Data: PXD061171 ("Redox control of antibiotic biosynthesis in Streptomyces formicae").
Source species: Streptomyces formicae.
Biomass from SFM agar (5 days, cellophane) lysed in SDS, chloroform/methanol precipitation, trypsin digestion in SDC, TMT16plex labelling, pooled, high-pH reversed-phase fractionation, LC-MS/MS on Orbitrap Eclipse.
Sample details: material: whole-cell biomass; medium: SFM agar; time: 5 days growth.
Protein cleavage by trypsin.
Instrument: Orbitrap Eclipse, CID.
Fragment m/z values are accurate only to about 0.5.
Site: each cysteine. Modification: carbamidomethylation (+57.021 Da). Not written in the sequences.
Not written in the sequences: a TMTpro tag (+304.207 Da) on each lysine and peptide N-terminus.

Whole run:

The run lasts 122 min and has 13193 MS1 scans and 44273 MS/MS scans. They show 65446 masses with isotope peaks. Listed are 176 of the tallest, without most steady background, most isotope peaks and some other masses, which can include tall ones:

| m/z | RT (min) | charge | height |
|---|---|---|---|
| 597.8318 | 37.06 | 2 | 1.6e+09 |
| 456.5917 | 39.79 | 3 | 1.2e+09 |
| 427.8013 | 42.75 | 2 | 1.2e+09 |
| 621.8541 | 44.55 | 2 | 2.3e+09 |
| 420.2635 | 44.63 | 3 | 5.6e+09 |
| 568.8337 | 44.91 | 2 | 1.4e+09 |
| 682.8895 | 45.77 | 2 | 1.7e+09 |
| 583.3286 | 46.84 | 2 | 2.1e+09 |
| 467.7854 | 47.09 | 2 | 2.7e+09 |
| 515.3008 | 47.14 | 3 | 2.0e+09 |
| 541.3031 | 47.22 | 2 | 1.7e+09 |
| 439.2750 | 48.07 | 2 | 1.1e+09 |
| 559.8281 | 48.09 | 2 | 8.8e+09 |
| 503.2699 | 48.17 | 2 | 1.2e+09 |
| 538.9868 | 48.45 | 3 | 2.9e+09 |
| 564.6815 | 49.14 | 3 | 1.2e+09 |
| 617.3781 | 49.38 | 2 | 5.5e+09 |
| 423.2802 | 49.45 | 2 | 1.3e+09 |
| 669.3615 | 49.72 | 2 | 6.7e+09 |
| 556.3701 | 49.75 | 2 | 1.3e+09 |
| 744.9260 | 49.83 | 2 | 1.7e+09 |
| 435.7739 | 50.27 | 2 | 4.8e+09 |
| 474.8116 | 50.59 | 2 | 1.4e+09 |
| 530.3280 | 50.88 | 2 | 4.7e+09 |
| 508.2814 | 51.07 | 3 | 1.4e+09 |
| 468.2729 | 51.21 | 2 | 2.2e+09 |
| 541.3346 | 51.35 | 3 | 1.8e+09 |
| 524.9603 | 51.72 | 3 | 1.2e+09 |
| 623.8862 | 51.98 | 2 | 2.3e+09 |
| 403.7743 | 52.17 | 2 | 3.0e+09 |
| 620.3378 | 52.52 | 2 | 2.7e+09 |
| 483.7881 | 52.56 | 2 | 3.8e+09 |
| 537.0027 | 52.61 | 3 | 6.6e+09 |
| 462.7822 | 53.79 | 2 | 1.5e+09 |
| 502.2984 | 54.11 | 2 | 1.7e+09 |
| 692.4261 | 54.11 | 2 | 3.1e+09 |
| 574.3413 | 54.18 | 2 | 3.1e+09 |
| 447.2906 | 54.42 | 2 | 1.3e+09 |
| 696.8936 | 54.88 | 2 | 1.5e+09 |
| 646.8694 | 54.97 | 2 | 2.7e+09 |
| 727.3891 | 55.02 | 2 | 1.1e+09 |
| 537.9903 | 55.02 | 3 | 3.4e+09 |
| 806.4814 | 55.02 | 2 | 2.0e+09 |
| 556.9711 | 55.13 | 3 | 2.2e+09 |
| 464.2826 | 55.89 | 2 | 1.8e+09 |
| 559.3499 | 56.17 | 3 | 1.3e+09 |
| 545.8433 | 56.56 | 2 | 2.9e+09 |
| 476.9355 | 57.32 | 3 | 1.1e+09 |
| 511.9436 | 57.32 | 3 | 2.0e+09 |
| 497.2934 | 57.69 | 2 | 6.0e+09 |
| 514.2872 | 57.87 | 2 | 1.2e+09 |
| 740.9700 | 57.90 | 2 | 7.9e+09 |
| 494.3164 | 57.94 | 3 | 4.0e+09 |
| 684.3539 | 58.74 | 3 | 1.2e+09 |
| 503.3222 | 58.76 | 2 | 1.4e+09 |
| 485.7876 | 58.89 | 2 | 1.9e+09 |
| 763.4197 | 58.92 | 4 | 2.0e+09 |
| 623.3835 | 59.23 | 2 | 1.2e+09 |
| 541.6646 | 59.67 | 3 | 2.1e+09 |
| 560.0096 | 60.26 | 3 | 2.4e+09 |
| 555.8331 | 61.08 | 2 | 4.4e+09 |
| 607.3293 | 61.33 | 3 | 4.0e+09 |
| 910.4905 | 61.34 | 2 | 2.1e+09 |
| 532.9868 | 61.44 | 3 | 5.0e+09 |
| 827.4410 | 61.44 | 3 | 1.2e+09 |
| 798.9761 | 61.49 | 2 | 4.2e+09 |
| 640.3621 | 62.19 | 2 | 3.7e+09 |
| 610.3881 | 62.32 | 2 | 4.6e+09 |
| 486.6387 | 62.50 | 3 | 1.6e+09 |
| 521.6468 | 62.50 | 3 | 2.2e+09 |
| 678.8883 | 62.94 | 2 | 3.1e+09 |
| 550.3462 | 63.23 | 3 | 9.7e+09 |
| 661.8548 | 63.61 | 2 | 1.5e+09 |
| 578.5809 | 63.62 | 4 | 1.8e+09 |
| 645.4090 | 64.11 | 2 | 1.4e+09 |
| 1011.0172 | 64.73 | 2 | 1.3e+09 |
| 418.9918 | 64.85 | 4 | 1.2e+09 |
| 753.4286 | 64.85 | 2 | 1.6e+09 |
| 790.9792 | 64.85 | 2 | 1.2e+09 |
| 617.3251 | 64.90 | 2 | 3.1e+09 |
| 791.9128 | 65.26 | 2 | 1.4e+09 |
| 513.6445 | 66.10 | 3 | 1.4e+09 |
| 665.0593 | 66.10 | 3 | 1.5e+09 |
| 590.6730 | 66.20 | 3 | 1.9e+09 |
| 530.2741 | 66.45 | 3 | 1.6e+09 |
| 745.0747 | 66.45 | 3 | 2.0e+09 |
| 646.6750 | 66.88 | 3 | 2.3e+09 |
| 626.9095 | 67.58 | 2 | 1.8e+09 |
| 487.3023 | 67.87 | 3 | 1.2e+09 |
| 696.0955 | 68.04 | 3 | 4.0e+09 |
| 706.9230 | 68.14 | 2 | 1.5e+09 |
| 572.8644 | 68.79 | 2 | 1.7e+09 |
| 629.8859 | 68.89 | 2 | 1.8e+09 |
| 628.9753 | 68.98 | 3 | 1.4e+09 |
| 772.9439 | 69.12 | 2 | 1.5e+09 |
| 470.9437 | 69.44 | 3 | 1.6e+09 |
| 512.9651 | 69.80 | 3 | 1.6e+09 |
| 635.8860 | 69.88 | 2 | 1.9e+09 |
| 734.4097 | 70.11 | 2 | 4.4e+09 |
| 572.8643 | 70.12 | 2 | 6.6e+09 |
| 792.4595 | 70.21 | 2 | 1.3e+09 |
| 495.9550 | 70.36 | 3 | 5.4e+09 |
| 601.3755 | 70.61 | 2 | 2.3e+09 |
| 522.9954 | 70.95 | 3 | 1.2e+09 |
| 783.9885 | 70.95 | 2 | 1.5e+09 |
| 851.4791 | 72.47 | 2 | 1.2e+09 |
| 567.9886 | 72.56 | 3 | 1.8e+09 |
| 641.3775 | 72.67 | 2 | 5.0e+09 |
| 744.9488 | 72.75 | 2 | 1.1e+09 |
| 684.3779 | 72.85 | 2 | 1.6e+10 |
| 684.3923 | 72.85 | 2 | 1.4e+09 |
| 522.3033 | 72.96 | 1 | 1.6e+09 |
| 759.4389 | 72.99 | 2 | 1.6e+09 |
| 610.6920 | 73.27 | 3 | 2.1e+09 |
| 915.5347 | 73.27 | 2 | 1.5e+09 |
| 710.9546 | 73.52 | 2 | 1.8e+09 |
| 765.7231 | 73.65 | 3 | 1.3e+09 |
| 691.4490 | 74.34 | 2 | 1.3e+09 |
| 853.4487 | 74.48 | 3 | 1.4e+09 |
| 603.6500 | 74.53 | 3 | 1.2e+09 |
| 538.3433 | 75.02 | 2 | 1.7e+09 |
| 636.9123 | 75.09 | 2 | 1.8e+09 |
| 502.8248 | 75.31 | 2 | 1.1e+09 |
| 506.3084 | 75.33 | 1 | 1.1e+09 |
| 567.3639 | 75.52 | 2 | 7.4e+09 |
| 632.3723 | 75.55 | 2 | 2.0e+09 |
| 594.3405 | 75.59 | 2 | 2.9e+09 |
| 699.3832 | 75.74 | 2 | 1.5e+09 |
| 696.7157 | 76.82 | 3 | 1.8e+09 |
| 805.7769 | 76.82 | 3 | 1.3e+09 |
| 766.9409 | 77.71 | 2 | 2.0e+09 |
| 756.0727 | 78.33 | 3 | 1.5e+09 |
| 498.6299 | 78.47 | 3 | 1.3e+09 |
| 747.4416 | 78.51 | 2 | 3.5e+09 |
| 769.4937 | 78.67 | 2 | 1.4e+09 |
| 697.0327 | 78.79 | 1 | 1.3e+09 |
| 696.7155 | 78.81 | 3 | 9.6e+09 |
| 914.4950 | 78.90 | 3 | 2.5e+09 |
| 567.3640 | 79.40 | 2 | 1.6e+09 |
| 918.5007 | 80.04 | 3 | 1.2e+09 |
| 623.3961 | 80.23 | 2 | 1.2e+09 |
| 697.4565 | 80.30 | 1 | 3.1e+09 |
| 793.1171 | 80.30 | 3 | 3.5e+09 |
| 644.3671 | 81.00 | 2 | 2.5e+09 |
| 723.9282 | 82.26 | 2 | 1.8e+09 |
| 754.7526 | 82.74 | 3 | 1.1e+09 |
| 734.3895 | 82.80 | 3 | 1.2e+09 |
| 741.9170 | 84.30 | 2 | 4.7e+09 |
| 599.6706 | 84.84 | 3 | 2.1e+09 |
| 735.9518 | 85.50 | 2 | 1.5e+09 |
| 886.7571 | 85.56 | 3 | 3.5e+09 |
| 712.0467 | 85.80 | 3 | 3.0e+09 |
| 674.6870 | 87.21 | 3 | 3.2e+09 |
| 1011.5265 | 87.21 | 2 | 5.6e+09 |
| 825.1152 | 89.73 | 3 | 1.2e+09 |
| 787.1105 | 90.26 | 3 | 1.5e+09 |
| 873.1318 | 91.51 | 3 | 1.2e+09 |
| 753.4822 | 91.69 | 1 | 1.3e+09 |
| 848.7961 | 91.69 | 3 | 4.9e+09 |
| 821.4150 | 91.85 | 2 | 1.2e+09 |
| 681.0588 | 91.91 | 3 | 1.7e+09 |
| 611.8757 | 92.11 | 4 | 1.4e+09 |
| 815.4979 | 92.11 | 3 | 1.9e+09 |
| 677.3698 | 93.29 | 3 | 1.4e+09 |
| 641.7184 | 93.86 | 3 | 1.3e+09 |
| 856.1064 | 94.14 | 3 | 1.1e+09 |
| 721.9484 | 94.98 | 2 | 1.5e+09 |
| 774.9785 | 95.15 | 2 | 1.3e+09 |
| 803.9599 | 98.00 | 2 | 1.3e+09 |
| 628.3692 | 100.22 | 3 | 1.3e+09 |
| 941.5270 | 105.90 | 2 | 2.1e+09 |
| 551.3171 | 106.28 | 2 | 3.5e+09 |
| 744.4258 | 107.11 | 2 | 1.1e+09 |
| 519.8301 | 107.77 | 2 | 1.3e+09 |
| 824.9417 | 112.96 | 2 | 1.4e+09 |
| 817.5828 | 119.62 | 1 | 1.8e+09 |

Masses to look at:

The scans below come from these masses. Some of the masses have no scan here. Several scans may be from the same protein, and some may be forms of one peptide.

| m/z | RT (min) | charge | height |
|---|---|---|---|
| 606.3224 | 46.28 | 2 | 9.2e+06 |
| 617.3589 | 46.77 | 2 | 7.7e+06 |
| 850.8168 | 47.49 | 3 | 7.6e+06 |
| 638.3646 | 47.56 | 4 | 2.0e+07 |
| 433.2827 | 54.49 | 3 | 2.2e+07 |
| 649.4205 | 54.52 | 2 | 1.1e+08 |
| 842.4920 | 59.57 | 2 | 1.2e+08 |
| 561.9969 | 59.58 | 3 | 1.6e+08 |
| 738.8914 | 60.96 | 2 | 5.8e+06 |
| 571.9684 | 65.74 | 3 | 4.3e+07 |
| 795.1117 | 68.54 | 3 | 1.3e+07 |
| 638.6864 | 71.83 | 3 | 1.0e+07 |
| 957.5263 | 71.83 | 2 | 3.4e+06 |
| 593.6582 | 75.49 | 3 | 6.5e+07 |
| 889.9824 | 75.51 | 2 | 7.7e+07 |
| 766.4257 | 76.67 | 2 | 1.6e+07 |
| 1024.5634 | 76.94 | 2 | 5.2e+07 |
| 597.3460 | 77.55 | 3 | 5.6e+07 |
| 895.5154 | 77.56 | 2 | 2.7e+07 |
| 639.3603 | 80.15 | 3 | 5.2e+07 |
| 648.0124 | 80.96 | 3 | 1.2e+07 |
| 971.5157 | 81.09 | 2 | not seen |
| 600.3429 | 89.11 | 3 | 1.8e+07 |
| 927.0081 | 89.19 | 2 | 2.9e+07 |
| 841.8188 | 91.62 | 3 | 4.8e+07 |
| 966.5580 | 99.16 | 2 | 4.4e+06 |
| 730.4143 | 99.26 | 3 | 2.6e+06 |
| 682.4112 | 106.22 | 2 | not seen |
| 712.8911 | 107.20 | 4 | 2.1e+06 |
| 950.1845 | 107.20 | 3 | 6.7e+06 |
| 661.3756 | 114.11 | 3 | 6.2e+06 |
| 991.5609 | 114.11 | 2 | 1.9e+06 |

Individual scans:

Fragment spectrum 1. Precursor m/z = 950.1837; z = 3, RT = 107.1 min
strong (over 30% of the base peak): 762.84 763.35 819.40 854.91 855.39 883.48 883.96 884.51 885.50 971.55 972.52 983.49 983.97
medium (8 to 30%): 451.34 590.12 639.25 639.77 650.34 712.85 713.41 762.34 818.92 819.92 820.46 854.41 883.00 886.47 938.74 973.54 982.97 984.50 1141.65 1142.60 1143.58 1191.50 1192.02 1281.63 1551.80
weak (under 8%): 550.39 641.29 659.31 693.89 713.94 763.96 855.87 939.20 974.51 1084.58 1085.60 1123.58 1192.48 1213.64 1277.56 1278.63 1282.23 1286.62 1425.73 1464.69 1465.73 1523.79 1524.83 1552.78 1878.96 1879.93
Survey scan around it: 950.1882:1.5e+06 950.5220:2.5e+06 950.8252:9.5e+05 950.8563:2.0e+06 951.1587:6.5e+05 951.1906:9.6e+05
Leading candidate: GVATDTDDVVFVLAGLSPGAGSLIGGR
Confidence: very likely, 90%
Protein: N-acetylglucosamine-6P-responsive transcriptional repressor NagC, ROK family (KY5_0415, A0A291Q1N2)
Labelled peaks: [(884.51, "y10"), (983.49, "b17 2+"), (854.91, "b14 2+"), (819.40, "b13 2+"), (971.55, "y11"), (883.00, "b15 2+"), (762.34, "b12 2+"), (1141.65, "y13"), (712.85, "y16 2+ or b11 2+"), (590.12, "b9 2+"), (639.25, "b10 2+"), (1277.56, "b10"), (1278.63, "b10 isotope"), (641.29, "y7-H2O"), (659.31, "y7"), (1123.58, "y13-H2O"), (1084.58, "y12"), (1523.79, "b12")]

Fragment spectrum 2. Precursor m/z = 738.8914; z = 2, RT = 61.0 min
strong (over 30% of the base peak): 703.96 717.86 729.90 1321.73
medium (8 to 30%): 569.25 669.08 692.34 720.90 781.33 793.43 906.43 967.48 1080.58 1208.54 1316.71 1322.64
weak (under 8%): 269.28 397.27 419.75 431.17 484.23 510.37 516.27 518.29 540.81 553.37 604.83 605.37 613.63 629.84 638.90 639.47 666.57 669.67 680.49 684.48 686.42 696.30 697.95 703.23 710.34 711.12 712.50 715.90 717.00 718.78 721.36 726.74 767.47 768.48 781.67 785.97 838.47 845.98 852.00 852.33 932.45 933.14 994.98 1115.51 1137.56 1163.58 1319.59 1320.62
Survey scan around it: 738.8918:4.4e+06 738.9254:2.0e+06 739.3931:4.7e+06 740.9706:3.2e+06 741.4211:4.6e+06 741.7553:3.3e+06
Leading candidate: GYGGAAGEIGALH
Confidence: near certain, 99%
Protein: N-acetylglucosamine-6P-responsive transcriptional repressor NagC, ROK family (KY5_0415, A0A291Q1N2)
Labelled peaks: [(1321.73, "b12"), (729.90, "precursor-H2O 2+"), (1208.54, "b11"), (967.48, "b8"), (1080.58, "b9"), (692.34, "b5-H2O"), (1322.64, "b12 isotope"), (781.33, "b6"), (710.34, "b5"), (397.27, "y4"), (1137.56, "b10"), (696.30, "y7"), (269.28, "y2"), (767.47, "y8"), (510.37, "y5"), (1115.51, "y12")]

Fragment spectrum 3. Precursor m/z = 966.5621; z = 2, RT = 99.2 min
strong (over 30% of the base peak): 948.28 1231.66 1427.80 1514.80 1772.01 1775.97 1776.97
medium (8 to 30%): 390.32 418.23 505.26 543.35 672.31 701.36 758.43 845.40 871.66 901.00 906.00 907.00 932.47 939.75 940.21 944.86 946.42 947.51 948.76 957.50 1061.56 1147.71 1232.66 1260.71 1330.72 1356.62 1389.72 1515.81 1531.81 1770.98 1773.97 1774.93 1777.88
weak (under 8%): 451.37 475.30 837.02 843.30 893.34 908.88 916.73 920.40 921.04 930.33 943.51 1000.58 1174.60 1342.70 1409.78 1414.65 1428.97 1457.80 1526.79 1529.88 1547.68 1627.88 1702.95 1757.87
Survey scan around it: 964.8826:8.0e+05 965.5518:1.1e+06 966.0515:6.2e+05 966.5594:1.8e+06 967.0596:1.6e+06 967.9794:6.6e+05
Leading candidate: LSPVGLEFIESAPLR
Confidence: near certain, 99%
Protein: Polyketide cyclase/dehydrase (KY5_0844, A0A291Q2N0)
Labelled peaks: [(1514.80, "y14"), (1427.80, "y13"), (1231.66, "y11"), (932.47, "y8"), (505.26, "b2"), (1389.72, "b10"), (1515.81, "y14 isotope"), (418.23, "b1"), (543.35, "y5"), (1061.56, "y9"), (701.36, "b4"), (957.50, "precursor-H2O 2+"), (1147.71, "b8"), (1232.66, "y11 isotope"), (390.32, "a1"), (672.31, "y6"), (871.66, "b6"), (1260.71, "b9"), (1330.72, "y12"), (758.43, "b5"), (1000.58, "b7"), (1428.97, "y13 isotope"), (1627.88, "b13-NH3"), (1757.87, "b14"), (1174.60, "y10"), (1529.88, "b12-H2O"), (1409.78, "y13-H2O")]

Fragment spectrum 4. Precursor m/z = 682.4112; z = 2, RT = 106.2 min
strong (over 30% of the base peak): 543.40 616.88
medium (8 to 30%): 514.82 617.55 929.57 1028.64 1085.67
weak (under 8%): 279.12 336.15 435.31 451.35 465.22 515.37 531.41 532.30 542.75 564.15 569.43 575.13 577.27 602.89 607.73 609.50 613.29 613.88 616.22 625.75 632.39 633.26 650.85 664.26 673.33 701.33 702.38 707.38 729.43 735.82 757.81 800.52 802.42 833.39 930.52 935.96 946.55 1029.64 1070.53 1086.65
Leading candidate: LLPTAEVGFL
Confidence: near certain, 99%
Protein: Uracil phosphoribosyltransferase (upp, A0A291QB59)
Labelled peaks: [(1028.64, "b7"), (1085.67, "b8"), (929.57, "b6"), (531.41, "b2"), (435.31, "y4"), (800.52, "b5"), (833.39, "y8"), (673.33, "precursor-H2O 2+"), (336.15, "y3"), (279.12, "y2"), (1029.64, "b7 isotope"), (1086.65, "b8 isotope"), (930.52, "b6 isotope")]

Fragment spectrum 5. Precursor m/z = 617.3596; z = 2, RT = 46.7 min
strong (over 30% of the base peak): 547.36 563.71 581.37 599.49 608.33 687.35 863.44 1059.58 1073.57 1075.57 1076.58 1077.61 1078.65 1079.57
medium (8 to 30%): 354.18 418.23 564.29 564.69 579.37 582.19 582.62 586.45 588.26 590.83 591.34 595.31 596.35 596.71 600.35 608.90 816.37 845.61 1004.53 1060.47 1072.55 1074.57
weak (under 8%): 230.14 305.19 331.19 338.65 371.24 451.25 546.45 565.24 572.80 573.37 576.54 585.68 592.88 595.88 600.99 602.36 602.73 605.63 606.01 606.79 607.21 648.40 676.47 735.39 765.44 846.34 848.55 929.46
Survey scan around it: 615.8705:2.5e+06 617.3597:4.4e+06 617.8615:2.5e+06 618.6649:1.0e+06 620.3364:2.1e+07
Leading candidate: LETSQPVR
Confidence: near certain, 99%
Protein: Transcriptional regulator, IclR family (KY5_0747, A0A291Q2Q5)
Labelled peaks: [(608.33, "precursor-H2O 2+"), (863.44, "b5"), (547.36, "b2"), (1059.58, "b7"), (687.35, "y6"), (816.37, "y7"), (418.23, "b1"), (354.18, "y3-NH3"), (586.45, "y5"), (1060.47, "b7 isotope"), (371.24, "y3"), (735.39, "b4"), (648.40, "b3"), (846.34, "b5-NH3")]

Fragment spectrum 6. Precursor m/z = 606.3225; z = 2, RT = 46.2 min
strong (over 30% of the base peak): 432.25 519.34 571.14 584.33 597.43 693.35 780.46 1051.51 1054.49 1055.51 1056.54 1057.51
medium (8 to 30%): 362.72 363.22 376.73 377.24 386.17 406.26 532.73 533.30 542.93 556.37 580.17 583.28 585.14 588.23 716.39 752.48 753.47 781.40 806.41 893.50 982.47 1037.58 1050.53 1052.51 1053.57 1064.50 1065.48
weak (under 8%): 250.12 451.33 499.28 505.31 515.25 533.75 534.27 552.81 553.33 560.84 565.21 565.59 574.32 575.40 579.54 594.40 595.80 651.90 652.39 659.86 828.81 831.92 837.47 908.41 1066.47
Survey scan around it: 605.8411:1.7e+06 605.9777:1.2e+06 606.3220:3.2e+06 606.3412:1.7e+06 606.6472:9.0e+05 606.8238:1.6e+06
Leading candidate: TVCDLGSR
Confidence: toss-up, 50%
Other candidates: anything else (toss-up, 50%)
Protein: Uncharacterized protein (KY5_0196, A0A291Q141), if the peptide is right
Labelled peaks: [(432.25, "y4"), (780.46, "b4"), (597.43, "precursor-H2O 2+"), (806.41, "y7"), (1037.58, "b7"), (406.26, "b1"), (781.40, "b4 isotope"), (893.50, "b5"), (505.31, "b2")]

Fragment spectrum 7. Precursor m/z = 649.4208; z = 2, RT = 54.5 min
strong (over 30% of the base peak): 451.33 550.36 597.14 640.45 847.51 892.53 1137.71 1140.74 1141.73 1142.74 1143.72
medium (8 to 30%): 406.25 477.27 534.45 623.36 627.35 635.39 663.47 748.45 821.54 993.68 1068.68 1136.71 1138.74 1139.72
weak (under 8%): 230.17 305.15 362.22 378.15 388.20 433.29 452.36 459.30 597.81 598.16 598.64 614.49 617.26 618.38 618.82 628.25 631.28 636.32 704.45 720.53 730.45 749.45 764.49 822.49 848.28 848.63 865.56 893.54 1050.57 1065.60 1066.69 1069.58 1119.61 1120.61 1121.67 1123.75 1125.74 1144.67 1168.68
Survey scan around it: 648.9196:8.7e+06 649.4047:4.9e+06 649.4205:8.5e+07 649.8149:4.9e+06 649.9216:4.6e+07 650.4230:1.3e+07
Leading candidate: TAGTIVK
Confidence: near certain, 99%
Protein: Electron transfer flavoprotein subunit beta (KY5_0897c, A0A291Q352)
Labelled peaks: [(640.45, "precursor-H2O 2+"), (451.33, "y1"), (847.51, "b6"), (550.36, "y2"), (892.53, "y6"), (748.45, "b5"), (821.54, "y5"), (406.25, "b1"), (635.39, "b4"), (477.27, "b2"), (663.47, "y3"), (534.45, "b3"), (764.49, "y4"), (730.45, "b5-H2O"), (822.49, "y5 isotope"), (618.38, "b4-NH3"), (459.30, "b2-H2O"), (433.29, "y1-H2O"), (452.36, "y1 isotope"), (378.15, "a1"), (749.45, "b5 isotope"), (636.32, "b4 isotope"), (893.54, "y6 isotope")]

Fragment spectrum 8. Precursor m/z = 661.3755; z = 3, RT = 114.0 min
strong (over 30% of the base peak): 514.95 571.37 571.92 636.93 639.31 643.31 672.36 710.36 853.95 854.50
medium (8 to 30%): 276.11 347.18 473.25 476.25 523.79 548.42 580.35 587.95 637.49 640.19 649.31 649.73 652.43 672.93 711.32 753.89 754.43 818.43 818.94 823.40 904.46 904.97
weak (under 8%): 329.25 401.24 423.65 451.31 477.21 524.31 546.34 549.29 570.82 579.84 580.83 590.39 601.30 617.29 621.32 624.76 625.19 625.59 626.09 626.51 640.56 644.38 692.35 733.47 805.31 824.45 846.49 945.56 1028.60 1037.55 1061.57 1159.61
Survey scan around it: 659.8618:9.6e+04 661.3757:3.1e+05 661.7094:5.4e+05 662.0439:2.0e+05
Leading candidate: LADELVTLLAYEATR
Confidence: near certain, 99%
Protein: Uracil phosphoribosyltransferase (upp, A0A291QB59)
Labelled peaks: [(571.37, "b8-H2O 2+"), (636.93, "b9 2+"), (639.31, "y5"), (710.36, "y6"), (853.95, "b13 2+"), (514.95, "b7-H2O 2+"), (672.36, "b10 2+"), (580.35, "b8 2+"), (823.40, "y7"), (818.43, "b12 2+"), (904.46, "b14 2+"), (753.89, "b11 2+"), (276.11, "y2"), (476.25, "y4"), (523.79, "b7 2+"), (473.25, "b6 2+"), (347.18, "y3"), (640.19, "y5 isotope"), (711.32, "y6 isotope"), (846.49, "b5"), (621.32, "y5-H2O"), (692.35, "y6-H2O"), (824.45, "y7 isotope"), (945.56, "b6"), (477.21, "y4 isotope"), (1037.55, "y9"), (1028.60, "b7-H2O"), (733.47, "b4"), (329.25, "y3-H2O"), (1159.61, "b8")]

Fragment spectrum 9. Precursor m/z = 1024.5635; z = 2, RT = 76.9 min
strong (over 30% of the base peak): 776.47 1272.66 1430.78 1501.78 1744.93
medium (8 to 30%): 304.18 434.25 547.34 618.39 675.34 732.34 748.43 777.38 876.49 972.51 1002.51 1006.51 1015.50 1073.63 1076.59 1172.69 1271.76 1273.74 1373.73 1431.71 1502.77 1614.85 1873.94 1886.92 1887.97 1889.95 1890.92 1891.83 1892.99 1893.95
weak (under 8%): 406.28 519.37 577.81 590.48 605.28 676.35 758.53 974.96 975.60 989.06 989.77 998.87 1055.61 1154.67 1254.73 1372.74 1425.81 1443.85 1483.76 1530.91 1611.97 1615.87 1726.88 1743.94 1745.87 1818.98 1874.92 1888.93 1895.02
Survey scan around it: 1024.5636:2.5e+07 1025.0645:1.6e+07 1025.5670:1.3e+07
Leading candidate: ELAGTPVTVVTASVDER
Confidence: near certain, 99%
Protein: Uracil phosphoribosyltransferase (upp, A0A291QB59)
Labelled peaks: [(1272.66, "y12"), (1430.78, "y14"), (776.47, "b5"), (1744.93, "b15"), (1501.78, "y15"), (1614.85, "y16"), (618.39, "b3"), (547.34, "b2"), (434.25, "b1"), (1271.76, "b10"), (777.38, "y7"), (876.49, "y8"), (1076.59, "y10"), (1015.50, "precursor-H2O 2+"), (972.51, "b7"), (675.34, "b4"), (1873.94, "b16"), (1373.73, "y13"), (1172.69, "b9"), (1273.74, "y12 isotope"), (1431.71, "y14 isotope"), (1502.77, "y15 isotope"), (304.18, "y2"), (748.43, "a5"), (1073.63, "b8"), (1154.67, "b9-H2O"), (975.60, "y9"), (1372.74, "b11"), (676.35, "y6"), (1425.81, "b12-H2O"), (1615.87, "y16 isotope"), (605.28, "y5"), (758.53, "b5-H2O"), (1443.85, "b12"), (1726.88, "b15-H2O"), (1055.61, "b8-H2O"), (519.37, "a2"), (1874.92, "b16 isotope"), (1611.97, "b14-H2O"), (1483.76, "y15-H2O"), (1530.91, "b13"), (1745.87, "b15 isotope"), (590.48, "a3"), (406.28, "a1")]

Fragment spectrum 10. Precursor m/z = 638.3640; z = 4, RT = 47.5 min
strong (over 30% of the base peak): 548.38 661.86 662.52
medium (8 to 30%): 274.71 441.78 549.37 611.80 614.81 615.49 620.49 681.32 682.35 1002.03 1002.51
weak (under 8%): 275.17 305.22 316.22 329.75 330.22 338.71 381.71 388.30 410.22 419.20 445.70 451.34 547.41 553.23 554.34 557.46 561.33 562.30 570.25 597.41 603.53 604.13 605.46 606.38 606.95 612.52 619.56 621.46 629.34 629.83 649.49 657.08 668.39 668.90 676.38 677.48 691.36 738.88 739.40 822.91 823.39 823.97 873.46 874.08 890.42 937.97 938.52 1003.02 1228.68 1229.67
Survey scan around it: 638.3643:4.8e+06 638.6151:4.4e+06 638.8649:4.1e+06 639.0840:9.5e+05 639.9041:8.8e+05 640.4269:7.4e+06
Leading candidate: GEAEAGAKPGPATEQPK
Confidence: near certain, 99%
Protein: Transcriptional regulator, PadR family (KY5_5407c, A0A291QG53)
Labelled peaks: [(661.86, "b8 2+"), (548.38, "y2"), (614.81, "y9 2+"), (549.37, "y2 isotope"), (1002.03, "b15 2+"), (274.71, "y2 2+"), (1228.68, "y9"), (937.97, "b14 2+"), (451.34, "y1"), (676.38, "y3"), (1229.67, "y9 isotope"), (691.36, "b4"), (738.88, "b10 2+"), (677.48, "y3 isotope")]

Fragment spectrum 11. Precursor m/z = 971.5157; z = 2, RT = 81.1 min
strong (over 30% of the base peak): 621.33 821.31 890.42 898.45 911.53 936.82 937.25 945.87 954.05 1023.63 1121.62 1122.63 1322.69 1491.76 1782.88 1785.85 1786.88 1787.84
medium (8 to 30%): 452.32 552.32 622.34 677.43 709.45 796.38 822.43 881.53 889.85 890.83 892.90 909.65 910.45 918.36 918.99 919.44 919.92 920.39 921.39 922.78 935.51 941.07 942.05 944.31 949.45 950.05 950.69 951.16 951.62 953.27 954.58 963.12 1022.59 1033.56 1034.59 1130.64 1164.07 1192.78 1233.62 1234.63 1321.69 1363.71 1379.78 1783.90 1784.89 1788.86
Leading candidate: FQESILVAEGPERY
Confidence: near certain, 99%
Protein: Polyketide cyclase/dehydrase (KY5_0844, A0A291Q2N0)
Labelled peaks: [(621.33, "y5"), (821.31, "y7"), (1121.62, "b7"), (622.34, "y5 isotope"), (1321.69, "b9"), (881.53, "a5"), (1022.59, "b6"), (909.65, "b5"), (452.32, "b1"), (1033.56, "y9"), (709.45, "b3"), (1233.62, "y11"), (796.38, "b4"), (1192.78, "b8"), (552.32, "a2")]

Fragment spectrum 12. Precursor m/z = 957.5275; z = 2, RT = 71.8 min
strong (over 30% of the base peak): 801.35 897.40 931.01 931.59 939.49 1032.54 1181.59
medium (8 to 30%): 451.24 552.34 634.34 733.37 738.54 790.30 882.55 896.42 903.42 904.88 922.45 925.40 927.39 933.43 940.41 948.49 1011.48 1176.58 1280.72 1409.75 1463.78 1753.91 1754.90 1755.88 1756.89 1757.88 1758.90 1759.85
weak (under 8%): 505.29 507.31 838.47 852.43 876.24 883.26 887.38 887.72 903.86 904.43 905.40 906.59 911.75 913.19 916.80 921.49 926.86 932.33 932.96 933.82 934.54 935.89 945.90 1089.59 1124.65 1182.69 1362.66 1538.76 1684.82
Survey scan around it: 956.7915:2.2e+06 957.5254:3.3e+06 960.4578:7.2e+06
Leading candidate: AEEVGLEGSWTK
Confidence: near certain, 99%
Protein: Electron transfer flavoprotein subunit beta (KY5_0897c, A0A291Q352)
Labelled peaks: [(1181.59, "y8"), (1032.54, "b7"), (882.55, "y5"), (634.34, "b3"), (733.37, "b4"), (1280.72, "y9"), (903.42, "b6"), (1011.48, "y6"), (948.49, "precursor-H2O 2+"), (1176.58, "b9"), (451.24, "y1"), (790.30, "b5"), (1463.78, "b11"), (552.34, "y2"), (1409.75, "y10"), (738.54, "y3"), (505.29, "b2"), (1182.69, "y8 isotope"), (1538.76, "y11"), (1089.59, "b8"), (1124.65, "y7"), (1362.66, "b10")]

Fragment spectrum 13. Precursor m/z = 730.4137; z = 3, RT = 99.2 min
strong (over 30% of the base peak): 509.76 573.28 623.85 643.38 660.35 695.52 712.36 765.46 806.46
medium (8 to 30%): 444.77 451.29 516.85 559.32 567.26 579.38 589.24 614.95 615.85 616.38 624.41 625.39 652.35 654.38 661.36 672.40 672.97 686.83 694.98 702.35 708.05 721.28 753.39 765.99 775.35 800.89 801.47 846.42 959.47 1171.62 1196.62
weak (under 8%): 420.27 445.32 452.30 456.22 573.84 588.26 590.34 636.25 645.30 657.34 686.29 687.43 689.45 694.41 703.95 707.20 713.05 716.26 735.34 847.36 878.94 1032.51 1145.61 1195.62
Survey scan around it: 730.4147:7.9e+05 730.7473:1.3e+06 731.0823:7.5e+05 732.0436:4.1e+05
Leading candidate: RTDLLDVLLADAPPYGR
Confidence: near certain, 99%
Protein: Uncharacterized protein (KY5_0196, A0A291Q141)
Labelled peaks: [(643.38, "y6-NH3 or y12 2+"), (765.46, "b11 2+"), (660.35, "y6"), (509.76, "b6 2+"), (672.40, "b9 2+"), (708.05, "b10 2+"), (589.24, "y5"), (615.85, "b8 2+"), (800.89, "b12 2+"), (775.35, "y7"), (846.42, "y8"), (1171.62, "y11"), (559.32, "b7 2+"), (661.36, "y6 isotope"), (959.47, "y9"), (590.34, "y5 isotope"), (847.36, "y8 isotope")]

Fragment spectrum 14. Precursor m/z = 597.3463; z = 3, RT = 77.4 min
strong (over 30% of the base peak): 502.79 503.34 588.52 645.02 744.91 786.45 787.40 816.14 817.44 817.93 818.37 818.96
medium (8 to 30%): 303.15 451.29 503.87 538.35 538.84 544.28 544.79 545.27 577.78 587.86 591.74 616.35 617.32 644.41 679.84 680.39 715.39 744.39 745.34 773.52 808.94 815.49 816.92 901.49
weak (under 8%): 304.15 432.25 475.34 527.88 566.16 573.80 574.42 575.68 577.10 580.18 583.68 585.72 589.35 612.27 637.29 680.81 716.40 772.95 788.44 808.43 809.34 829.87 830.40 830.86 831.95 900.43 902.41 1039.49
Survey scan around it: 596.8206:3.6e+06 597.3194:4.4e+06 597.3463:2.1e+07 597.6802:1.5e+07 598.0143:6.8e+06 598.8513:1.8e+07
Leading candidate: RPAFIDAVIAEGAR
Confidence: near certain, 99%
Protein: Uncharacterized protein (KY5_0196, A0A291Q141)
Labelled peaks: [(502.79, "b6 2+"), (503.34, "y5"), (786.45, "y8"), (787.40, "y8 isotope"), (744.91, "b11 2+"), (616.35, "y6"), (303.15, "y3"), (587.86, "b8 2+"), (538.35, "b7 2+"), (680.39, "b10 2+"), (808.94, "b13 2+"), (644.41, "b9 2+"), (451.29, "y9 2+"), (901.49, "y9"), (591.74, "precursor-H2O 3+"), (617.32, "y6 isotope"), (715.39, "y7"), (772.95, "b12 2+"), (902.41, "y9 isotope"), (432.25, "y4")]

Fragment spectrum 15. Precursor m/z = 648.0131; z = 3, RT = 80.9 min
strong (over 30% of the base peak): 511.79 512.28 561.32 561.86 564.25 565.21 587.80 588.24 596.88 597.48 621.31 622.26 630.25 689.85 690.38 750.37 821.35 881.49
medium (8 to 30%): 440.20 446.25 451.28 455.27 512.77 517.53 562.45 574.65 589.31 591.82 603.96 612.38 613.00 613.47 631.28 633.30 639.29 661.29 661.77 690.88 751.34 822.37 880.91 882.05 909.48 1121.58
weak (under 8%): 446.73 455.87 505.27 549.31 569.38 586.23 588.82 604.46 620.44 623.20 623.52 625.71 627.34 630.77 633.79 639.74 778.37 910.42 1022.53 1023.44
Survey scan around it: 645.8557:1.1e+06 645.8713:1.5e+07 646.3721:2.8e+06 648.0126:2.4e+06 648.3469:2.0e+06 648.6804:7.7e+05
Same neutral mass as scan 11, at another charge and at about the same time. The peaks in common include that scan's b5, b6, b7, y5 and y7.
Leading candidate: FQESILVAEGPERY
Confidence: near certain, 99%
Protein: Polyketide cyclase/dehydrase (KY5_0844, A0A291Q2N0)
Labelled peaks: [(621.31, "y5"), (596.88, "b8 2+"), (561.32, "b7 2+"), (564.25, "y4"), (750.37, "y6"), (690.38, "b10 2+"), (821.35, "y7"), (661.77, "b9 2+"), (880.91, "b13 2+"), (751.34, "y6 isotope"), (822.37, "y7 isotope"), (909.48, "b5"), (517.53, "y9 2+"), (1121.58, "b7"), (910.42, "b5 isotope"), (1022.53, "b6"), (778.37, "b4-H2O")]

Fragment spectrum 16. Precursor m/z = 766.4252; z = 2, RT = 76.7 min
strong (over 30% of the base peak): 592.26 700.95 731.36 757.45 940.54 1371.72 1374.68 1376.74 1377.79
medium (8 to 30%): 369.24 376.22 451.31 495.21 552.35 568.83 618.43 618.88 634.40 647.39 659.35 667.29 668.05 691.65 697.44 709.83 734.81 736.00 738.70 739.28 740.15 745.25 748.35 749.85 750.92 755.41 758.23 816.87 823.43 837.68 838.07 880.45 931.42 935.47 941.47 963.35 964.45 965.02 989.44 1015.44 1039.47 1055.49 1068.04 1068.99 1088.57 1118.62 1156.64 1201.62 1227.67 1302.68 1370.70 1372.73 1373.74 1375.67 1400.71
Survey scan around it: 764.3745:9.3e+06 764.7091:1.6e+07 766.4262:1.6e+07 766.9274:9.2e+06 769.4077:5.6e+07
Leading candidate: ATDYYAVLGVR
Confidence: near certain, 99%
Protein: Chaperone protein DnaJ (dnaJ, A0ABY3WR11)
Labelled peaks: [(940.54, "y8"), (757.45, "precursor-H2O 2+"), (592.26, "b3"), (1156.64, "y10"), (1088.57, "b7"), (1201.62, "b8"), (376.22, "b1"), (755.41, "b4"), (989.44, "b6"), (1055.49, "y9"), (941.47, "y8 isotope")]

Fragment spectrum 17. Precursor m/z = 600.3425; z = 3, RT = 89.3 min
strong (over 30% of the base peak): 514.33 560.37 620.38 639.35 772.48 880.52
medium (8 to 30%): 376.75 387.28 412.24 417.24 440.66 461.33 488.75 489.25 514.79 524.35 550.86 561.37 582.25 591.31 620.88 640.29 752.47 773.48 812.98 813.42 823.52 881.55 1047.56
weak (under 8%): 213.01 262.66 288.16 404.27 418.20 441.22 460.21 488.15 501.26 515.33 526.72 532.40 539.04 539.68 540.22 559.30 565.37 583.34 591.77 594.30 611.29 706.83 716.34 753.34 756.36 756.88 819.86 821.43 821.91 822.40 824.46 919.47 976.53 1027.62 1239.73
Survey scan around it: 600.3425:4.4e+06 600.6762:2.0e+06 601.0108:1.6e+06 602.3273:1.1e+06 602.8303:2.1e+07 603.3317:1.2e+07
Leading candidate: VGVPDFGALDHVLR
Confidence: near certain, 99%
Protein: Uncharacterized protein (KY5_0196, A0A291Q141)
Labelled peaks: [(560.37, "b3"), (514.33, "y9 2+"), (772.48, "b5"), (620.38, "y11 2+"), (639.35, "y5"), (880.52, "y8"), (752.47, "y6"), (524.35, "y4"), (488.75, "b7 2+"), (561.37, "b3 isotope"), (773.48, "b5 isotope"), (812.98, "b13 2+"), (440.66, "y8 2+"), (823.52, "y7"), (1047.56, "b8"), (881.55, "y8 isotope"), (412.24, "y7 2+"), (387.28, "y3"), (461.33, "b2"), (640.29, "y5 isotope"), (376.75, "y6 2+"), (756.36, "b12 2+"), (532.40, "a3"), (262.66, "y4 2+"), (919.47, "b6"), (753.34, "y6 isotope"), (404.27, "b1"), (1027.62, "y9"), (288.16, "y2"), (976.53, "b7"), (706.83, "b11 2+"), (1239.73, "y11"), (611.29, "y11-H2O 2+"), (824.46, "y7 isotope")]

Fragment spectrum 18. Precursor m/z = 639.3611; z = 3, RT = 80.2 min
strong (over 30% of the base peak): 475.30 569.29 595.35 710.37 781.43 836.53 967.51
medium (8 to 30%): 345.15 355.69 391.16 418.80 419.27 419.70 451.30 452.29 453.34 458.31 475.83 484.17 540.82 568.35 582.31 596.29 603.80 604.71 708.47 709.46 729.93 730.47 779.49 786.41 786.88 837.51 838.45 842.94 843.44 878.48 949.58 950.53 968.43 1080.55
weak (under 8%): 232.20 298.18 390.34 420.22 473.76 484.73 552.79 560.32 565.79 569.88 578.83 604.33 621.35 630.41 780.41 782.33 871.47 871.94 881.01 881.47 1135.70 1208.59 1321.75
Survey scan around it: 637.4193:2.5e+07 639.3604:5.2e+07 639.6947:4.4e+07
Relative to scan 2, the neutral mass is about 439.29 Da heavier. Recurring here: scan 2's b5, b6, b8, b9, b11 and b12. Moved by the same mass: that scan's y2 to 708.47 (y6 here), y4 to 836.53 (y8 here), y5 to 949.58 (y9 here), y7 to 1135.70 (y11 here).
Leading candidate: GYGGAAGEIGALHLLGR
Confidence: near certain, 99%
Protein: N-acetylglucosamine-6P-responsive transcriptional repressor NagC, ROK family (KY5_0415, A0A291Q1N2)
Labelled peaks: [(836.53, "y8"), (967.51, "b8"), (595.35, "y5"), (710.37, "b5"), (569.29, "b10 2+"), (475.30, "y9 2+"), (781.43, "b6"), (419.70, "b7 2+"), (837.51, "y8 isotope"), (729.93, "b13 2+"), (842.94, "b15 2+"), (708.47, "y6"), (786.41, "b14 2+"), (458.31, "y4"), (949.58, "y9"), (779.49, "y7"), (968.43, "b8 isotope"), (418.80, "y8 2+"), (568.35, "y11 2+"), (484.17, "b8 2+"), (355.69, "b5 2+"), (345.15, "y3"), (603.80, "y12 2+"), (540.82, "b9 2+"), (596.29, "y5 isotope"), (950.53, "y9 isotope"), (1080.55, "b9"), (582.31, "b3"), (709.46, "y6 isotope"), (1321.75, "b12"), (871.94, "b16 2+"), (782.33, "b6 isotope"), (298.18, "y5 2+"), (1208.59, "b11"), (780.41, "y7 isotope"), (232.20, "y2"), (1135.70, "y11"), (630.41, "y13-H2O 2+"), (621.35, "b4-H2O"), (390.34, "y7 2+")]

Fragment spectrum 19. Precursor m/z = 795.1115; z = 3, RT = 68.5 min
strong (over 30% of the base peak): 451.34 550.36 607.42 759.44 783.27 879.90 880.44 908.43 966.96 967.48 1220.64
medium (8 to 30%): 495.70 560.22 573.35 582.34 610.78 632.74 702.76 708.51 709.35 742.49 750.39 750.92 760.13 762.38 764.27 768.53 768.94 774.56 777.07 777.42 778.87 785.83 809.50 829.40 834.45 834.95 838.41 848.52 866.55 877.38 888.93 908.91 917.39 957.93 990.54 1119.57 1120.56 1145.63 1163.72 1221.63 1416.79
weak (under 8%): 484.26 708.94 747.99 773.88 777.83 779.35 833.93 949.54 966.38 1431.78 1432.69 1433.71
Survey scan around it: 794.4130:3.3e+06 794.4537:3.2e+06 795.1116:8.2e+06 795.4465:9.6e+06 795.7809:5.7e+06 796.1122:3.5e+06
Leading candidate: TEQVDIETPVTGTTGVK
Confidence: near certain, 99%
Protein: Uracil phosphoribosyltransferase (upp, A0A291QB59)
Labelled peaks: [(451.34, "y1"), (966.96, "b16 2+"), (967.48, "y7"), (879.90, "b14-H2O 2+"), (607.42, "y3"), (1220.64, "b8"), (908.43, "b15-H2O 2+"), (759.44, "b11 2+"), (550.36, "y2"), (610.78, "b8 2+"), (1119.57, "b7"), (866.55, "y6"), (708.51, "y4"), (582.34, "y9 2+"), (1221.63, "b8 isotope"), (1163.72, "y9"), (573.35, "y9-H2O 2+"), (778.87, "b12-H2O 2+"), (1416.79, "b10"), (838.41, "b13 2+"), (750.39, "b11-H2O 2+"), (990.54, "b6"), (848.52, "y6-H2O"), (917.39, "b15 2+"), (877.38, "b5"), (632.74, "y10 2+"), (829.40, "b13-H2O 2+"), (1120.56, "b7 isotope"), (809.50, "y5"), (888.93, "b14 2+"), (762.38, "b4"), (484.26, "y7 2+"), (708.94, "b10 2+"), (949.54, "y7-H2O")]

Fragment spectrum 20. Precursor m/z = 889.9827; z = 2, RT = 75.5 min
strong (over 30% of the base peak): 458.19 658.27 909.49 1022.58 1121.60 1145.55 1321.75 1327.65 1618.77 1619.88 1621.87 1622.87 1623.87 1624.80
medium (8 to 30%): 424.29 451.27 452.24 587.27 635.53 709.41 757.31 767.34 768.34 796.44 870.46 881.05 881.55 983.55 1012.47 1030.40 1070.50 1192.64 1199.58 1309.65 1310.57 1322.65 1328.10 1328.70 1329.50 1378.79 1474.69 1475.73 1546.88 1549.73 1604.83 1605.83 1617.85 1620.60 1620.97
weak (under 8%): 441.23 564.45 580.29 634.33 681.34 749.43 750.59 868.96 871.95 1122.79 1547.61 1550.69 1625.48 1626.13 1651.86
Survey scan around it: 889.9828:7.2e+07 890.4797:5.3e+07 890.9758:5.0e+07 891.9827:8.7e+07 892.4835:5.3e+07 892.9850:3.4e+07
Relative to scan 11, the neutral mass is about 163.07 Da lighter. The peaks in common include scan 11's b1, b3, b4, b5, b6, b7, b8 and b9. Shifted by that mass: scan 11's y5 to 458.19 (y4 here), y7 to 658.27 (y6 here), y9 to 870.46 (y8 here), y11 to 1070.50 (y10 here).
Leading candidate: FQESILVAEGPER
Confidence: near certain, 99%
Protein: Polyketide cyclase/dehydrase (KY5_0844, A0A291Q2N0)
Labelled peaks: [(1321.75, "b9"), (458.19, "y4"), (1121.60, "b7"), (1022.58, "b6"), (1327.65, "y12"), (658.27, "y6"), (909.49, "b5"), (1070.50, "y10"), (1199.58, "y11"), (1192.64, "b8"), (709.41, "b3"), (452.24, "b1"), (796.44, "b4"), (757.31, "y7"), (768.34, "a4"), (1322.65, "b9 isotope"), (881.05, "precursor-H2O 2+"), (870.46, "y8"), (1605.83, "b12 isotope"), (1604.83, "b12"), (1475.73, "b11"), (983.55, "y9"), (1310.57, "y12-NH3"), (1378.79, "b10"), (587.27, "y5"), (1309.65, "y12-H2O"), (424.29, "a1"), (580.29, "b2"), (1122.79, "b7 isotope"), (681.34, "a3"), (441.23, "y4-NH3")]

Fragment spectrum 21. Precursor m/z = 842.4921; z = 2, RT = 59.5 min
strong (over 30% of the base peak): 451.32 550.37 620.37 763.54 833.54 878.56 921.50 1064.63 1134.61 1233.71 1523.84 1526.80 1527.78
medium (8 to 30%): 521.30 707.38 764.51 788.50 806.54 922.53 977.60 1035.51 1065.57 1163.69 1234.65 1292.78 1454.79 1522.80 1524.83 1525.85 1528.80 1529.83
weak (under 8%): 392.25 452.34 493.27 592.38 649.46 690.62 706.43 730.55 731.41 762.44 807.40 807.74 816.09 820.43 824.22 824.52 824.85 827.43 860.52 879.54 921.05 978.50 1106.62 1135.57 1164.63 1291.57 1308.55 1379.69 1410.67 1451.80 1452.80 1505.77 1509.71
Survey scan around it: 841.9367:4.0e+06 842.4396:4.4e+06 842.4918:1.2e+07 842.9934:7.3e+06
Leading candidate: SEVSVDGGVVK
Confidence: near certain, 99%
Protein: Electron transfer flavoprotein subunit beta (KY5_0897c, A0A291Q352)
Labelled peaks: [(921.50, "b6"), (763.54, "y5"), (1233.71, "b10"), (451.32, "y1"), (1064.63, "y8"), (1134.61, "b9"), (833.54, "precursor-H2O 2+"), (550.37, "y2"), (620.37, "b3"), (878.56, "y6"), (806.54, "b5"), (521.30, "b2"), (1163.69, "y9"), (707.38, "b4"), (977.60, "y7"), (1035.51, "b8"), (764.51, "y5 isotope"), (788.50, "b5-H2O"), (1234.65, "b10 isotope"), (922.53, "b6 isotope"), (1292.78, "y10"), (1065.57, "y8 isotope"), (978.50, "b7"), (706.43, "y4"), (392.25, "b1"), (649.46, "y3"), (1135.57, "b9 isotope"), (807.40, "b5 isotope"), (1106.62, "a9"), (879.54, "y6 isotope"), (592.38, "a3"), (452.34, "y1 isotope"), (860.52, "y6-H2O"), (1164.63, "y9 isotope"), (493.27, "a2")]

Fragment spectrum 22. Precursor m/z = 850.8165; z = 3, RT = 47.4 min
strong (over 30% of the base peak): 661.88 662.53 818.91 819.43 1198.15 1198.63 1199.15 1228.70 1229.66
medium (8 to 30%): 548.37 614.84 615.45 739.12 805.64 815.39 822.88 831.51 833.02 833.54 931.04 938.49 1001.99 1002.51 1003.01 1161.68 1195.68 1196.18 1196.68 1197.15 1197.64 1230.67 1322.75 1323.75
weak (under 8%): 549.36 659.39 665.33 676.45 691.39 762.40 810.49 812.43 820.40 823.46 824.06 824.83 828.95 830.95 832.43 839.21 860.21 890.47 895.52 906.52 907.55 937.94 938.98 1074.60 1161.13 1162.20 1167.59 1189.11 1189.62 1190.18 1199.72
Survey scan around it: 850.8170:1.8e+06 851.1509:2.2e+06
Same neutral mass as scan 10, at another charge and at about the same time. Recurring here: that scan's b4, b8 2+, b10 2+, b15 2+, y2, y3, y9 and y9 2+.
Leading candidate: GEAEAGAKPGPATEQPK
Confidence: near certain, 99%
Protein: Transcriptional regulator, PadR family (KY5_5407c, A0A291QG53)
Labelled peaks: [(819.43, "b6"), (661.88, "b8 2+"), (1228.70, "y9"), (1002.51, "b15 2+"), (548.37, "y2"), (1322.75, "b8"), (1323.75, "b8 isotope"), (739.12, "b10 2+"), (614.84, "y9 2+"), (805.64, "y4"), (938.49, "b14 2+"), (931.04, "y13 2+"), (822.88, "b12 2+"), (549.36, "y2 isotope"), (691.39, "b4"), (830.95, "y10 2+"), (820.40, "b6 isotope"), (890.47, "b7"), (1074.60, "y7"), (762.40, "b5"), (906.52, "y5"), (659.39, "y3-NH3"), (676.45, "y3")]

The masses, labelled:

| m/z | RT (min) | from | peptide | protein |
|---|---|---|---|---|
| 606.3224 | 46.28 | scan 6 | TVCDLGSR (uncertain) | Uncharacterized protein (A0A291Q141), if the peptide is right |
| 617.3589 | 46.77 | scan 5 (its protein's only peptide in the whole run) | LETSQPVR | Transcriptional regulator, IclR family (A0A291Q2Q5) (rests on one peptide) |
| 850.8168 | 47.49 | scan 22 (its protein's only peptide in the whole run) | GEAEAGAKPGPATEQPK | Transcriptional regulator, PadR family (A0A291QG53) (rests on one peptide) |
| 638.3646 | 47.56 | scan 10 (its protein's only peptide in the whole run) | GEAEAGAKPGPATEQPK | Transcriptional regulator, PadR family (A0A291QG53) (rests on one peptide) |
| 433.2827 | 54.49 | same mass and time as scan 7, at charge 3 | TAGTIVK | Electron transfer flavoprotein subunit beta (A0A291Q352) |
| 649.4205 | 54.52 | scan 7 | TAGTIVK | Electron transfer flavoprotein subunit beta (A0A291Q352) |
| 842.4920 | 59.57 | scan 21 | SEVSVDGGVVK | Electron transfer flavoprotein subunit beta (A0A291Q352) |
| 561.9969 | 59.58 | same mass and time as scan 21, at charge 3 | SEVSVDGGVVK | Electron transfer flavoprotein subunit beta (A0A291Q352) |
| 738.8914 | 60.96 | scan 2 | GYGGAAGEIGALH | N-acetylglucosamine-6P-responsive transcriptional repressor NagC, ROK family (A0A291Q1N2) |
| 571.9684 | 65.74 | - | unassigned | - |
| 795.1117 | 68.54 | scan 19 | TEQVDIETPVTGTTGVK | upp |
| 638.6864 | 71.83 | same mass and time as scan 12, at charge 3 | AEEVGLEGSWTK | Electron transfer flavoprotein subunit beta (A0A291Q352) |
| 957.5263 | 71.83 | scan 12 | AEEVGLEGSWTK | Electron transfer flavoprotein subunit beta (A0A291Q352) |
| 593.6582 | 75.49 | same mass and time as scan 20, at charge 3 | FQESILVAEGPER | Polyketide cyclase/dehydrase (A0A291Q2N0) |
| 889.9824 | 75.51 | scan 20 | FQESILVAEGPER | Polyketide cyclase/dehydrase (A0A291Q2N0) |
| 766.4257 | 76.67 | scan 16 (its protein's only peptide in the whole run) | ATDYYAVLGVR | dnaJ (rests on one peptide) |
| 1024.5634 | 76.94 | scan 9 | ELAGTPVTVVTASVDER | upp |
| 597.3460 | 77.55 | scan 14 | RPAFIDAVIAEGAR | Uncharacterized protein (A0A291Q141) |
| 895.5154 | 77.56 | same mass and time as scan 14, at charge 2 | RPAFIDAVIAEGAR | Uncharacterized protein (A0A291Q141) |
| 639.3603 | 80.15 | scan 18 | GYGGAAGEIGALHLLGR | N-acetylglucosamine-6P-responsive transcriptional repressor NagC, ROK family (A0A291Q1N2) |
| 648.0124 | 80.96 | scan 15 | FQESILVAEGPERY | Polyketide cyclase/dehydrase (A0A291Q2N0) |
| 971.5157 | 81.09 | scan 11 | FQESILVAEGPERY | Polyketide cyclase/dehydrase (A0A291Q2N0) |
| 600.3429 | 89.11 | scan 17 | VGVPDFGALDHVLR | Uncharacterized protein (A0A291Q141) |
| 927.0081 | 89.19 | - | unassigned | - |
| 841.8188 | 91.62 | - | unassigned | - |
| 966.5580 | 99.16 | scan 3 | LSPVGLEFIESAPLR | Polyketide cyclase/dehydrase (A0A291Q2N0) |
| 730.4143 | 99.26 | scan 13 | RTDLLDVLLADAPPYGR | Uncharacterized protein (A0A291Q141) |
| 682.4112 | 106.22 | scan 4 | LLPTAEVGFL | upp |
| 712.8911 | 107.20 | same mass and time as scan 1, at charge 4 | GVATDTDDVVFVLAGLSPGAGSLIGGR | N-acetylglucosamine-6P-responsive transcriptional repressor NagC, ROK family (A0A291Q1N2) |
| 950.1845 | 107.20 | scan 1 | GVATDTDDVVFVLAGLSPGAGSLIGGR | N-acetylglucosamine-6P-responsive transcriptional repressor NagC, ROK family (A0A291Q1N2) |
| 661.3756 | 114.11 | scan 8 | LADELVTLLAYEATR | upp |
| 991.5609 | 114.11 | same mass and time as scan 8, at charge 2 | LADELVTLLAYEATR | upp |

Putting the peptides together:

- Scans 1, 2 and 18: 3 peptides of N-acetylglucosamine-6P-responsive transcriptional repressor NagC, ROK family (KY5_0415, A0A291Q1N2). These scans cover residues 208-234 and 238-254 of its 385 residues.
- Scans 3, 11, 15 and 20: 3 peptides of Polyketide cyclase/dehydrase (KY5_0844, A0A291Q2N0). These scans cover residues 5-19 and 73-86 of its 159 residues.
- Scans 4, 8, 9 and 19: 4 peptides of Uracil phosphoribosyltransferase (upp, A0A291QB59). These scans cover residues 31-45, 49-65, 90-99 and 172-188 of its 211 residues.
- Scans 7, 12 and 21: 3 peptides of Electron transfer flavoprotein subunit beta (KY5_0897c, A0A291Q352). These scans cover residues 147-157, 214-225 and 236-242 of its 261 residues.
- Scans 13, 14 and 17: 3 peptides of Uncharacterized protein (KY5_0196, A0A291Q141). These scans cover residues 319-332, 513-526 and 628-644 of its 1143 residues. Scan 6 may belong here too.